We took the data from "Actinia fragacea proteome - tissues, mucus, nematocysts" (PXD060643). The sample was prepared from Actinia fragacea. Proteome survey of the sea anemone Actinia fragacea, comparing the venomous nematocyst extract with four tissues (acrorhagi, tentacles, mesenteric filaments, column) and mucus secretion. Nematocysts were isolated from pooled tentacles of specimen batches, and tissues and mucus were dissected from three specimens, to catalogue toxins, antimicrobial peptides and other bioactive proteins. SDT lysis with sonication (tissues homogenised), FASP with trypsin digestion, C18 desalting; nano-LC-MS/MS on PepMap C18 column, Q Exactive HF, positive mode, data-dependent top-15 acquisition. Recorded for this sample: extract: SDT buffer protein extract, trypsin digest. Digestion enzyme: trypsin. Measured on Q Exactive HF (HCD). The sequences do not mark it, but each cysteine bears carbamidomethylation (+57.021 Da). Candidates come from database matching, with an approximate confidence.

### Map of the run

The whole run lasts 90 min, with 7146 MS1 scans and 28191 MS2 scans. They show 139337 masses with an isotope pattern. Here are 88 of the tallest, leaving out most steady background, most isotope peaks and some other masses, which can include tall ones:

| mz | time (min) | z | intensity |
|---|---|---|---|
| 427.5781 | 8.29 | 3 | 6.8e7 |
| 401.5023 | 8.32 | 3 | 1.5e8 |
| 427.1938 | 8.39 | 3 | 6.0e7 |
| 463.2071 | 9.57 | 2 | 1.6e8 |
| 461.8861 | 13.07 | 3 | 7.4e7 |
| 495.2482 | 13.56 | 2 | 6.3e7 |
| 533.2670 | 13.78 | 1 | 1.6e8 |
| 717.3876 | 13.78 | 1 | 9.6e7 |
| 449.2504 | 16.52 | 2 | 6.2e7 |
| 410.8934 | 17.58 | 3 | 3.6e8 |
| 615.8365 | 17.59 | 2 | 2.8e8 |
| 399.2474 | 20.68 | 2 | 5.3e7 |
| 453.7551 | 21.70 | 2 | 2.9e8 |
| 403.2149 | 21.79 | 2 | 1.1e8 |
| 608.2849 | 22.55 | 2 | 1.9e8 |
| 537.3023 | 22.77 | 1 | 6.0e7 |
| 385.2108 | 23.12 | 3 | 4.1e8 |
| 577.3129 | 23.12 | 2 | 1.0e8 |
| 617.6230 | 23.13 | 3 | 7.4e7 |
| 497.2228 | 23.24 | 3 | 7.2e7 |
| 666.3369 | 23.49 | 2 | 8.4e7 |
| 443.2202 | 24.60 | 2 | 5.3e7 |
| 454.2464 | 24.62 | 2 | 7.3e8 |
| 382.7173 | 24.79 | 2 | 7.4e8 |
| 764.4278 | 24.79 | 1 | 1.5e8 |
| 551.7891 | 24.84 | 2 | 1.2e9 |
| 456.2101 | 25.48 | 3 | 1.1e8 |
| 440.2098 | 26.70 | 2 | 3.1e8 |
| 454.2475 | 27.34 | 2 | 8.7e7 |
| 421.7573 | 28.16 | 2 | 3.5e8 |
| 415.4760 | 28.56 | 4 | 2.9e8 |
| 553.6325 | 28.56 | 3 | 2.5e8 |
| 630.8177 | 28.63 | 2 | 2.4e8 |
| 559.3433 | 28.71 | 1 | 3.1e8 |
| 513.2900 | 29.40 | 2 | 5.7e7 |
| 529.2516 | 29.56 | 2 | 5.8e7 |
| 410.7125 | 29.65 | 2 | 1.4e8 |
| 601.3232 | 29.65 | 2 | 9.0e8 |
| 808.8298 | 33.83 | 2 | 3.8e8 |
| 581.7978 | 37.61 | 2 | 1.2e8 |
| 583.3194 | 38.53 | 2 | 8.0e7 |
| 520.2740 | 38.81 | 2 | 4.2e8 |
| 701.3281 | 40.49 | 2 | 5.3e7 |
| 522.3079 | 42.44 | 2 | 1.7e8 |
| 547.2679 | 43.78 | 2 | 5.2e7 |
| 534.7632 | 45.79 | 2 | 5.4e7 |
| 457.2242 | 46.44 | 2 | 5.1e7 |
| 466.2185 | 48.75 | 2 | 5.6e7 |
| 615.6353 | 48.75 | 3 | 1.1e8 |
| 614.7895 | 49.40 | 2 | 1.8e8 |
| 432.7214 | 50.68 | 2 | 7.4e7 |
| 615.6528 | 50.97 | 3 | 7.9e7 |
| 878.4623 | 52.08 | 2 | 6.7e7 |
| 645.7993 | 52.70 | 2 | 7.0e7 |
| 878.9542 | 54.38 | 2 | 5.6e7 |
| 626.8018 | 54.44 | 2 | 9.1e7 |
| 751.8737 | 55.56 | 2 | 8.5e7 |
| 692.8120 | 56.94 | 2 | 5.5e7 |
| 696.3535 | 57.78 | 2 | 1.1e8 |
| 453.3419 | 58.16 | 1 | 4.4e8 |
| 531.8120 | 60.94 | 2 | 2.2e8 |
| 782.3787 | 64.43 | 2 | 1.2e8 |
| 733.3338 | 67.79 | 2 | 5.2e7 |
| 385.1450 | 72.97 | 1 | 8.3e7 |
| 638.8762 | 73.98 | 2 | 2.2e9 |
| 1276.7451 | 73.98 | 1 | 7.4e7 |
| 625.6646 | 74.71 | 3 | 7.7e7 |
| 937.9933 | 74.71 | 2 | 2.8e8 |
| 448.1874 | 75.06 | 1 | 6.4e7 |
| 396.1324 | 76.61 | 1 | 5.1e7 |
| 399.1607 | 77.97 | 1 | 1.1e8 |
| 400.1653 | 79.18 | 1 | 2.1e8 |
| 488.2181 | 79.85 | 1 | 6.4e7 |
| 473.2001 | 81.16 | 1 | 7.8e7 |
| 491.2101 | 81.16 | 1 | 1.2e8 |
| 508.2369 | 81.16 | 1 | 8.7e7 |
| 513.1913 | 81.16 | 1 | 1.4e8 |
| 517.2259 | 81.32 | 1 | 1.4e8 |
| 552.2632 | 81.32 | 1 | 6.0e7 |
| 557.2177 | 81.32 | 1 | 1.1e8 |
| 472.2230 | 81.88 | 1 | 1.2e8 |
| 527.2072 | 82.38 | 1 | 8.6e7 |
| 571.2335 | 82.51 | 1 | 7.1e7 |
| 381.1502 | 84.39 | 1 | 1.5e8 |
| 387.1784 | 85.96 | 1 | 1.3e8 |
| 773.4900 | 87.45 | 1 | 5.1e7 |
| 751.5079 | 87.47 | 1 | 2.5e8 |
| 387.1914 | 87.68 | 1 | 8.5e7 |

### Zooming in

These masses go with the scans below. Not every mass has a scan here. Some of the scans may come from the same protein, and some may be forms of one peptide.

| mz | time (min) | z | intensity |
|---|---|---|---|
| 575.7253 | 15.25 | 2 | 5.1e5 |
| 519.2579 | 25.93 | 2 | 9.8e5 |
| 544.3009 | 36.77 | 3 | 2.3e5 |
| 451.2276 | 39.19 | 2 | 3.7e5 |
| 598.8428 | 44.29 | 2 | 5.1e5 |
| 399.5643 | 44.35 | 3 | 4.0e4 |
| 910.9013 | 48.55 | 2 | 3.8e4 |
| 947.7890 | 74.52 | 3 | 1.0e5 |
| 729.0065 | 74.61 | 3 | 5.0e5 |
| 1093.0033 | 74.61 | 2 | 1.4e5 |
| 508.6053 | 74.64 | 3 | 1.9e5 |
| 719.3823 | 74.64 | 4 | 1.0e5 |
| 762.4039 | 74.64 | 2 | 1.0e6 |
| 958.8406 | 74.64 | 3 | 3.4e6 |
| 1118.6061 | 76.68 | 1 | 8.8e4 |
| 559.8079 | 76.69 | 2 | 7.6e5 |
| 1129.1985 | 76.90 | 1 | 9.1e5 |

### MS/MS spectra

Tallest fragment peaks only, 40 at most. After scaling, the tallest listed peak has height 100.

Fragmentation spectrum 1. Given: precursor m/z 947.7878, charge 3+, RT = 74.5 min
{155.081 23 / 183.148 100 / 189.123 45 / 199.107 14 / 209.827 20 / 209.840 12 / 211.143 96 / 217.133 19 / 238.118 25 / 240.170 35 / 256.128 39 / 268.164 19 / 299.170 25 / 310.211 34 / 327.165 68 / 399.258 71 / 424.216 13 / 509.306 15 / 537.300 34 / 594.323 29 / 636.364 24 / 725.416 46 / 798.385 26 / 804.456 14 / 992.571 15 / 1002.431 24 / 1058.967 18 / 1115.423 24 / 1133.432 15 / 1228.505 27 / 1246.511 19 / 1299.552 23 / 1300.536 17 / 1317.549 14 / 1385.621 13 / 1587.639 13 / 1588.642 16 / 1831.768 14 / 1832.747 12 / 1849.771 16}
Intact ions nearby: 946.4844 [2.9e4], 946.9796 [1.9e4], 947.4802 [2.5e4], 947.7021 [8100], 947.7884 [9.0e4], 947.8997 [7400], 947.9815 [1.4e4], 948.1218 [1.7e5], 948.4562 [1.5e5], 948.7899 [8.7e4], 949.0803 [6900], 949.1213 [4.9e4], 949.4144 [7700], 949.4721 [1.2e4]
Possible identities:
* EPICFSHM[Oxidation]DIAGSSGPFPGIPTGAPIVA (medium)
* EP[Oxidation]ICFSHMDIAGSSGPFPGIPTGAPIVA (very low)
* EPICFSH[Oxidation]MDIAGSSGPFPGIPTGAPIVA (very low)
Source protein: Aminopeptidase W07G4.4 (LOC116302420, A0A6P8IMG4, Actinia tenebrosa)
Matched peaks (top candidate): 189.123 [y2], 199.107 [a2], 238.118 [internal PTG-18], 256.128 [internal PTG], 268.164 [internal PGI], 310.211 [internal PIV], 327.165 [internal PTGA], 399.258 [y4], 424.216 [internal PTGAP], 537.300 [internal PTGAPI], 725.416 [y8], 992.571 [y11], 1002.431 [b19(2+)], 1058.967 [b20(2+)], 1115.423 [b9-18], 1133.432 [b9], 1228.505 [b10-18], 1246.511 [b10], 1299.552 [b11-18], 1317.549 [b11], 1587.639 [b15-18], 1588.642 [b15-18+i], 1831.768 [b17-18], 1849.771 [b17]

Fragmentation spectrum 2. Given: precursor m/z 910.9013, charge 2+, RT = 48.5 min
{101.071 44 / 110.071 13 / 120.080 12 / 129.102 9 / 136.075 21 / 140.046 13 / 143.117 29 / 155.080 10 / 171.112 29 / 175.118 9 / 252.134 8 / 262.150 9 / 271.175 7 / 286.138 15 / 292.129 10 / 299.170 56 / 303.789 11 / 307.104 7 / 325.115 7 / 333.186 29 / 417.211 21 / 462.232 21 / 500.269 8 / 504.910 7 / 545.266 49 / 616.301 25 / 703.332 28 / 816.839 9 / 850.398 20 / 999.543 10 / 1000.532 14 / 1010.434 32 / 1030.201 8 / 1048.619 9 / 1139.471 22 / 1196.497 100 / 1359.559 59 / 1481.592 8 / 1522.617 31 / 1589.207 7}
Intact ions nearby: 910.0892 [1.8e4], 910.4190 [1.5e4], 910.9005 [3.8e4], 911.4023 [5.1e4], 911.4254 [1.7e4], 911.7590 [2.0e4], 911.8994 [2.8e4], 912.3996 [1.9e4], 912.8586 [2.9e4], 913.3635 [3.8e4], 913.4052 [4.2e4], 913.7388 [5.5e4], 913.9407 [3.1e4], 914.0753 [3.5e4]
Possible identities:
* GLQYYGECFSAPDASR (high)
Source protein: Uncharacterized protein LOC116305274 (LOC116305274, A0A6P8IYI5, Actinia tenebrosa)
Matched peaks: 101.071 [imm(Q)], 120.080 [imm(F)], 136.075 [imm(Y)], 143.117 [a2], 171.112 [b2], 175.118 [y1], 262.150 [y2], 271.175 [a3], 292.129 [internal QY], 299.170 [b3], 333.186 [y3], 462.232 [b4], 545.266 [y5], 616.301 [y6], 703.332 [y7], 816.839 [y14-18(2+)], 850.398 [y8], 1010.434 [y9], 1139.471 [y10], 1196.497 [y11], 1359.559 [y12], 1522.617 [y13]

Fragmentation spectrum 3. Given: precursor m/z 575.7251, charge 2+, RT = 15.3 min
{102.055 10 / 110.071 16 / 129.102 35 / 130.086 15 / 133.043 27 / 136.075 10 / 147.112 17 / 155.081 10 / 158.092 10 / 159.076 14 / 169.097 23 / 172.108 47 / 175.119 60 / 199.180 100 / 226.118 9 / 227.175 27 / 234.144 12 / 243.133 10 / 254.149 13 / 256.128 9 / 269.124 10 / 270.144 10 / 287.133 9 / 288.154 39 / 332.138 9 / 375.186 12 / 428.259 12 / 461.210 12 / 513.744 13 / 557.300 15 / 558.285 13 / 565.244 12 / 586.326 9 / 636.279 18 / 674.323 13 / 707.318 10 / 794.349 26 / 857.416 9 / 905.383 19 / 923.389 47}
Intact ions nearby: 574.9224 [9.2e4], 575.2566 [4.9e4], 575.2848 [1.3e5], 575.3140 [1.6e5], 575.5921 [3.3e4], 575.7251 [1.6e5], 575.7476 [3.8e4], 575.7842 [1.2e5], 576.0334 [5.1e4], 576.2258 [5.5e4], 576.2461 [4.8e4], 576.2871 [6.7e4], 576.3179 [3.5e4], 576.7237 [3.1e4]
Possible identities: unidentified

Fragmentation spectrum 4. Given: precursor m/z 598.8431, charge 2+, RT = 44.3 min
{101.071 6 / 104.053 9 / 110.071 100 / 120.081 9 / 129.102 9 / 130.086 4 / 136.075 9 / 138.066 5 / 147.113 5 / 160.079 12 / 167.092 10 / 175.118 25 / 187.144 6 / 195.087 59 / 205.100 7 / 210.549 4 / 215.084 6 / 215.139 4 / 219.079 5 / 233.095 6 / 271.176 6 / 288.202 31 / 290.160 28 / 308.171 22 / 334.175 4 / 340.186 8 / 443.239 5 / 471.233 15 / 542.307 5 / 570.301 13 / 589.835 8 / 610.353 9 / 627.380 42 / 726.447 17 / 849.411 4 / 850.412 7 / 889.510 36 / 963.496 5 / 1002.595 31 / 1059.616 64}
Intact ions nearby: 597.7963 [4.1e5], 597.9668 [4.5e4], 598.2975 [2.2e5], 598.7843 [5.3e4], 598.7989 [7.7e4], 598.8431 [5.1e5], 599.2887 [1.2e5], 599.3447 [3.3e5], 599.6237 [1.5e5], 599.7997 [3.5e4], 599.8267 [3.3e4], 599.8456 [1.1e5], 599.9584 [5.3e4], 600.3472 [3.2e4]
Possible identities:
* HGLYVPLEIR (high)
Source protein: Aminopeptidase W07G4.4 (LOC116302420, A0A6P8IMG4, Actinia tenebrosa)
Matched peaks: 110.071 [imm(H)], 136.075 [imm(Y)], 167.092 [a2], 175.118 [y1], 195.087 [b2], 271.176 [y2-17], 288.202 [y2], 290.160 [b3-18], 308.171 [b3], 334.175 [internal GLY], 340.186 [internal PLE], 443.239 [a4], 471.233 [b4], 542.307 [a5], 570.301 [b5], 589.835 [parent-18(2+)], 610.353 [y5-17], 627.380 [y5], 726.447 [y6], 889.510 [y7], 1002.595 [y8], 1059.616 [y9]

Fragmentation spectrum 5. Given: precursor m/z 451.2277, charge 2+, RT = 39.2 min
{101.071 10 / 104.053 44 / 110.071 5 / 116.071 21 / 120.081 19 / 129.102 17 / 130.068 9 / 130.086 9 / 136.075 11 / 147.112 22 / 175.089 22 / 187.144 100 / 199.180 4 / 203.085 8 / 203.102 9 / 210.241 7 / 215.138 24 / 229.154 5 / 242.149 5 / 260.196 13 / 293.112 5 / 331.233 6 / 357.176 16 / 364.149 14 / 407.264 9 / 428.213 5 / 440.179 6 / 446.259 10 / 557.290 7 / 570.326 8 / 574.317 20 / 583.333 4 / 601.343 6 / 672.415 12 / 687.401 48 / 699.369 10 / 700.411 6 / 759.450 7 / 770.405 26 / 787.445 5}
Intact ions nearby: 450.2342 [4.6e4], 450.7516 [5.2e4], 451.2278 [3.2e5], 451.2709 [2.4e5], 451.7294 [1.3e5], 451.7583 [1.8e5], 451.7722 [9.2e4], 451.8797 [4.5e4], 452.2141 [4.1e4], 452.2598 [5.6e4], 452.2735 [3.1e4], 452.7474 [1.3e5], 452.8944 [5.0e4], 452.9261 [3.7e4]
Possible identities:
* MAEYFLK (high)
Source protein: Aminopeptidase W07G4.4 (LOC116302420, A0A6P8IMG4, Actinia tenebrosa)
Matched peaks: 104.053 [imm(M)], 120.081 [imm(F)], 129.102 [y1-18], 130.086 [y1-17], 136.075 [imm(Y)], 147.112 [y1], 175.089 [a2], 203.085 [b2], 260.196 [y2], 364.149 [internal AEY], 407.264 [y3], 440.179 [internal EYF], 570.326 [y4], 699.369 [y5], 770.405 [y6]

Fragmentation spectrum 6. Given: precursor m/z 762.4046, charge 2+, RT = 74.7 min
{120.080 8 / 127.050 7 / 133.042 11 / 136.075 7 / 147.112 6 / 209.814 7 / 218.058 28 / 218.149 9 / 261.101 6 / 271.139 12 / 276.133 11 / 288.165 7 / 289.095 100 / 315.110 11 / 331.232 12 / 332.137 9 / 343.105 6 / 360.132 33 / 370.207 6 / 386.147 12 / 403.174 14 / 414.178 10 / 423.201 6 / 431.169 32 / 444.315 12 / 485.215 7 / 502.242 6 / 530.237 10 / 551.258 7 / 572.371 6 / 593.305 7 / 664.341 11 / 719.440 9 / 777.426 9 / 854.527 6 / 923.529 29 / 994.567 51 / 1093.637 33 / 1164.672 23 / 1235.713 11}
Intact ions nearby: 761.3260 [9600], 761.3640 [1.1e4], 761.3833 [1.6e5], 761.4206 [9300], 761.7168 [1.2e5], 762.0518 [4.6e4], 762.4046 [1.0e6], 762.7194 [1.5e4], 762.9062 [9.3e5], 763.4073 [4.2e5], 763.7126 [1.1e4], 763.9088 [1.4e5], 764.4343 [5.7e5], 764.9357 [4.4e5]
Possible identities:
* CGAAAVAGFFQILAK (high)
Source protein: Aminopeptidase W07G4.4 (LOC116302420, A0A6P8IMG4, Actinia tenebrosa)
Matched peaks: 120.080 [imm(F)], 133.042 [a1], 147.112 [y1], 218.058 [b2], 218.149 [y2], 261.101 [a3], 271.139 [internal GAAA], 276.133 [internal FQ], 289.095 [b3], 331.232 [y3], 332.137 [a4], 360.132 [b4], 403.174 [a5], 423.201 [internal FFQ], 431.169 [b5], 444.315 [y4], 502.242 [a6], 530.237 [b6], 572.371 [y5], 719.440 [y6], 923.529 [y8], 994.567 [y9], 1093.637 [y10], 1164.672 [y11], 1235.713 [y12]

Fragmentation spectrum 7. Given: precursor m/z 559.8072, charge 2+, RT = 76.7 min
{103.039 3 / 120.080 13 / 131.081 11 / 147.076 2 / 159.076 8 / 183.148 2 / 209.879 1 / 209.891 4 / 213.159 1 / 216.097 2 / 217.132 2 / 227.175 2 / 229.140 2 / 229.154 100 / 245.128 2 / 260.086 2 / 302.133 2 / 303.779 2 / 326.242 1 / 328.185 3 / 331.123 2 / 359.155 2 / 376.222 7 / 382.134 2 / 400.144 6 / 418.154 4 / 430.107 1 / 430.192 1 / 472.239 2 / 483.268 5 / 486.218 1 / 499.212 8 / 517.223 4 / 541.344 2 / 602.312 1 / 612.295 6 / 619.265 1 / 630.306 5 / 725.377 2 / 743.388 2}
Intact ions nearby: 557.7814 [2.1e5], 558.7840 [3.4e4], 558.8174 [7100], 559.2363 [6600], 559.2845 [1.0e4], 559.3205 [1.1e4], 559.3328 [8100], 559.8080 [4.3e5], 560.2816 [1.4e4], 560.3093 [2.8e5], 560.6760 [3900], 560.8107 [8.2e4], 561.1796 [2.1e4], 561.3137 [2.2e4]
Possible identities:
* SAGSDVLLFPL (high)
Source protein: Aminopeptidase W07G4.4 (LOC116302420, A0A6P8IMG4, Actinia tenebrosa)
Matched peaks: 120.080 [imm(F)], 131.081 [a2], 159.076 [b2], 213.159 [internal VL], 216.097 [b3], 217.132 [internal FP-28], 227.175 [internal LL], 229.154 [y2], 245.128 [internal FP], 260.086 [internal GSD], 302.133 [internal SDV], 326.242 [internal VLL], 328.185 [internal DVL], 331.123 [internal AGSD], 359.155 [internal GSDV], 376.222 [y3], 400.144 [b5-18], 418.154 [b5], 499.212 [b6-18], 517.223 [b6], 602.312 [a7], 612.295 [b7-18], 630.306 [b7], 725.377 [b8-18], 743.388 [b8]

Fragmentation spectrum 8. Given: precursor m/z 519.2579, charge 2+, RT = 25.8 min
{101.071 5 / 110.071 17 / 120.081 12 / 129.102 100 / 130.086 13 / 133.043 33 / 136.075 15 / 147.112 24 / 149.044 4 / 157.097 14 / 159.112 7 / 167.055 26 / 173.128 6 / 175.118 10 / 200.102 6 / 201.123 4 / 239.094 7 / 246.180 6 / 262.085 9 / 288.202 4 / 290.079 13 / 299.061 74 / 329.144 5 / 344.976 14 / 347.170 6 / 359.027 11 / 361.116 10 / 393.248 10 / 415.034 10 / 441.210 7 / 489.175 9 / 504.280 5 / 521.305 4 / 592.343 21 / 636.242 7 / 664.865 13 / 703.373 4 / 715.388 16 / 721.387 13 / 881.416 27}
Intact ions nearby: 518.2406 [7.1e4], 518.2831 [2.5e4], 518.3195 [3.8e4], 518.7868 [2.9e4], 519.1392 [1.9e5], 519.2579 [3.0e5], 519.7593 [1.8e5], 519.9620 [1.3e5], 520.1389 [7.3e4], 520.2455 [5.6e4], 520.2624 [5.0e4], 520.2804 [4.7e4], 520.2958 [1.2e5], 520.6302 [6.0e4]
Possible identities:
* GVCEAQFVK (high)
Source protein: Uncharacterized protein LOC116305274 (LOC116305274, A0A6P8IYI5, Actinia tenebrosa)
Matched peaks: 101.071 [imm(Q)], 120.081 [imm(F)], 129.102 [a2], 130.086 [y1-17], 133.043 [imm(C(cam))], 147.112 [y1], 157.097 [b2], 200.102 [internal AQ], 246.180 [y2], 262.085 [internal CE-28], 290.079 [internal CE], 329.144 [internal EAQ], 347.170 [internal AQF], 361.116 [internal CEA], 393.248 [y3], 441.210 [y7(2+)], 489.175 [internal CEAQ], 504.280 [y4-17], 521.305 [y4], 592.343 [y5], 703.373 [y6-18], 721.387 [y6], 881.416 [y7]

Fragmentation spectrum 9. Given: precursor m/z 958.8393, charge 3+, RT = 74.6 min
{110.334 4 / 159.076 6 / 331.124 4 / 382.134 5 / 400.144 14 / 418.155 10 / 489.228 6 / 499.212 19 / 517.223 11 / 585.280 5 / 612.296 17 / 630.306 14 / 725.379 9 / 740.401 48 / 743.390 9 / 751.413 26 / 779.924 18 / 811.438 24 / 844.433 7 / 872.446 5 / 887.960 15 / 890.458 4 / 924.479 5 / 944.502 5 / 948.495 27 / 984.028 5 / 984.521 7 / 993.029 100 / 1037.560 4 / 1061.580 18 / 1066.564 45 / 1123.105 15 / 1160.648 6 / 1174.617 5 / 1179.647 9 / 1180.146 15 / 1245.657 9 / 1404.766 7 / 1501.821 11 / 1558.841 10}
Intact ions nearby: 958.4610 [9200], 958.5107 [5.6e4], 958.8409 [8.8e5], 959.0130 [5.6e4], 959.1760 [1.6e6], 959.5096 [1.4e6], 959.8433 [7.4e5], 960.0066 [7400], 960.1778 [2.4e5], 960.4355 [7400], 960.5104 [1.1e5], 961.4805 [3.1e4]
Against scan 7, this peptide measures about 1755.90 Da heavier. Shared peaks include that scan's b2, b5, b6, b7 and b8.
Possible identities:
* SAGSDVLLFPLSEGPPFVIHAPTGPVNR (high)
Source protein: Aminopeptidase W07G4.4 (LOC116302420, A0A6P8IMG4, Actinia tenebrosa)
Matched peaks: 159.076 [b2], 331.124 [internal AGSD], 400.144 [b5-18], 418.155 [b5], 489.228 [a6], 499.212 [b6-18], 517.223 [b6], 612.296 [b7-18], 630.306 [b7], 725.379 [b8-18], 740.401 [y7], 743.390 [b8], 751.413 [y14(2+)], 779.924 [y15(2+)], 811.438 [y8], 872.446 [b9-18], 887.960 [y17(2+)], 890.458 [b9], 944.502 [y18(2+)], 948.495 [y9], 984.028 [y19-18(2+)], 984.521 [y19-17(2+)], 993.029 [y19(2+)], 1061.580 [y10], 1066.564 [y20(2+)], 1123.105 [y21(2+)], 1160.648 [y11], 1179.647 [y22(2+)], 1180.146 [y22(2+)+i], 1404.766 [y13], 1501.821 [y14], 1558.841 [y15]

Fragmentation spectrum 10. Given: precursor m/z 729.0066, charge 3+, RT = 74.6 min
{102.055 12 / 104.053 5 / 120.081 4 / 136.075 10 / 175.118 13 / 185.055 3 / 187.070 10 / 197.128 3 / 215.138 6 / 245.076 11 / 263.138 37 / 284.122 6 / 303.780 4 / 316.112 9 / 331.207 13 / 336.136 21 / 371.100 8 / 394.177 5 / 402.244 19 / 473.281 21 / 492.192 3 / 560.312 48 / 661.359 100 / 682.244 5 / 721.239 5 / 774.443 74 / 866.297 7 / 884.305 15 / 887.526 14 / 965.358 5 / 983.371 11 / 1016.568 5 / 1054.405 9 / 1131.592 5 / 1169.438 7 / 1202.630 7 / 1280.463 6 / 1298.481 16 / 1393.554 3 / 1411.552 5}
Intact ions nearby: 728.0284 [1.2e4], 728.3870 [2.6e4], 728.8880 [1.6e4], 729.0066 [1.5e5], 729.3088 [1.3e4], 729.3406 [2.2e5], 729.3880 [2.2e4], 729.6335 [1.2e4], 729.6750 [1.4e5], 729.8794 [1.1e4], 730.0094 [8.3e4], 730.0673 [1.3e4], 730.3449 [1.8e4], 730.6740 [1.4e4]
Possible identities:
* N[Deamidated]SVGSDCYVADEIITSAAGVR (high)
Source protein: Aminopeptidase W07G4.4 (LOC116302420, A0A6P8IMG4, Actinia tenebrosa)
Matched peaks: 102.055 [imm(E)], 136.075 [imm(Y)], 175.118 [y1], 185.055 [b2-18], 187.070 [internal AD], 197.128 [internal IT-18], 215.138 [internal IT], 245.076 [internal DE], 263.138 [internal YV], 284.122 [b3-18], 316.112 [internal ADE], 331.207 [y3], 402.244 [y4], 473.281 [y5], 560.312 [y6], 661.359 [y7], 721.239 [b7], 774.443 [y8], 866.297 [b8-18], 884.305 [b8], 887.526 [y9], 965.358 [b9-18], 983.371 [b9], 1016.568 [y10], 1054.405 [b10], 1131.592 [y11], 1169.438 [b11], 1202.630 [y12], 1280.463 [b12-18], 1298.481 [b12], 1393.554 [b13-18], 1411.552 [b13]

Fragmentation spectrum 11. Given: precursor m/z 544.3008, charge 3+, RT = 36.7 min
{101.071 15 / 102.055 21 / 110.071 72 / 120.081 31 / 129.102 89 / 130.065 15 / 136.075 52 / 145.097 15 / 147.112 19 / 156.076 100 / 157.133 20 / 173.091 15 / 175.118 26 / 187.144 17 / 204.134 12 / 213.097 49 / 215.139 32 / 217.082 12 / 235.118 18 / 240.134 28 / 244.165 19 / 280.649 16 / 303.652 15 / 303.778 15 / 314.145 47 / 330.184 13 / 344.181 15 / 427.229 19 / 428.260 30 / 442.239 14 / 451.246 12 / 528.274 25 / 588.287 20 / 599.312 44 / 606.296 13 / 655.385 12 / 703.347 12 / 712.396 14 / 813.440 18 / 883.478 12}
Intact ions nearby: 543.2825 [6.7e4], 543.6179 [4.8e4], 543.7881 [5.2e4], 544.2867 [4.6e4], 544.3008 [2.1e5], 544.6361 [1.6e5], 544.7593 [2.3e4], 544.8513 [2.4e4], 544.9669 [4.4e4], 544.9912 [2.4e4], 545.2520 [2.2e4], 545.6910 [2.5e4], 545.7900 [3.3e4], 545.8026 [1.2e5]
Possible identities:
* EKNPHVITIATLTGH (high)
Source protein: Aminopeptidase W07G4.4 (LOC116302420, A0A6P8IMG4, Actinia tenebrosa)
Matched peaks: 102.055 [a1], 110.071 [imm(H)], 145.097 [internal AT-28], 156.076 [y1], 173.091 [internal AT], 187.144 [internal IT-28], 213.097 [y2], 215.139 [internal IT], 235.118 [internal PH], 240.134 [b2-18], 303.652 [b5(2+)], 314.145 [y3], 344.181 [b6-18(2+)], 427.229 [y4], 451.246 [b8-18(2+)], 528.274 [y5], 588.287 [b5-18], 599.312 [y6], 606.296 [b5], 712.396 [y7], 813.440 [y8]

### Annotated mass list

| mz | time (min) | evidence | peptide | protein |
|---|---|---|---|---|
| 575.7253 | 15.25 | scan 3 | unknown | - |
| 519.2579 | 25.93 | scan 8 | GVCEAQFVK | Uncharacterized protein LOC116305274 (A0A6P8IYI5) |
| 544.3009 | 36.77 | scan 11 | EKNPHVITIATLTGH | Aminopeptidase W07G4.4 (A0A6P8IMG4) |
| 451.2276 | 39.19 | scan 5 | MAEYFLK | Aminopeptidase W07G4.4 (A0A6P8IMG4) |
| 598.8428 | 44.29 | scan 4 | HGLYVPLEIR | Aminopeptidase W07G4.4 (A0A6P8IMG4) |
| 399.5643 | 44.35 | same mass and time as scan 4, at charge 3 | HGLYVPLEIR | Aminopeptidase W07G4.4 (A0A6P8IMG4) |
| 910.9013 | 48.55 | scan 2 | GLQYYGECFSAPDASR | Uncharacterized protein LOC116305274 (A0A6P8IYI5) |
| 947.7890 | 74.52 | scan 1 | EPICFSHM[Oxidation]DIAGSSGPFPGIPTGAPIVA (site uncertain) | Aminopeptidase W07G4.4 (A0A6P8IMG4) |
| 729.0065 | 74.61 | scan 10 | N[Deamidated]SVGSDCYVADEIITSAAGVR | Aminopeptidase W07G4.4 (A0A6P8IMG4) |
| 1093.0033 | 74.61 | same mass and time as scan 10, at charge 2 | N[Deamidated]SVGSDCYVADEIITSAAGVR | Aminopeptidase W07G4.4 (A0A6P8IMG4) |
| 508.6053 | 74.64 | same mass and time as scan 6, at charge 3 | CGAAAVAGFFQILAK | Aminopeptidase W07G4.4 (A0A6P8IMG4) |
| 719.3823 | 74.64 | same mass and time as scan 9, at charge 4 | SAGSDVLLFPLSEGPPFVIHAPTGPVNR | Aminopeptidase W07G4.4 (A0A6P8IMG4) |
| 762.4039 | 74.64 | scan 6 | CGAAAVAGFFQILAK | Aminopeptidase W07G4.4 (A0A6P8IMG4) |
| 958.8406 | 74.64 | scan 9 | SAGSDVLLFPLSEGPPFVIHAPTGPVNR | Aminopeptidase W07G4.4 (A0A6P8IMG4) |
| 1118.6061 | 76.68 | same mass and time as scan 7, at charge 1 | SAGSDVLLFPL | Aminopeptidase W07G4.4 (A0A6P8IMG4) |
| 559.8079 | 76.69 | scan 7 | SAGSDVLLFPL | Aminopeptidase W07G4.4 (A0A6P8IMG4) |
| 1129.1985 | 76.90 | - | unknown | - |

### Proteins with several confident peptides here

- Scans 1, 4, 5, 6, 7, 9, 10 and 11: 8 peptides of Aminopeptidase W07G4.4 (LOC116302420, A0A6P8IMG4, Actinia tenebrosa). These scans cover residues 55-82, 132-141, 287-301, 318-338, 366-380 and 477-511 of its 514 residues.
- Scans 2 and 8: 2 peptides of Uncharacterized protein LOC116305274 (LOC116305274, A0A6P8IYI5, Actinia tenebrosa). These scans cover residues 48-56 and 120-135 of its 192 residues.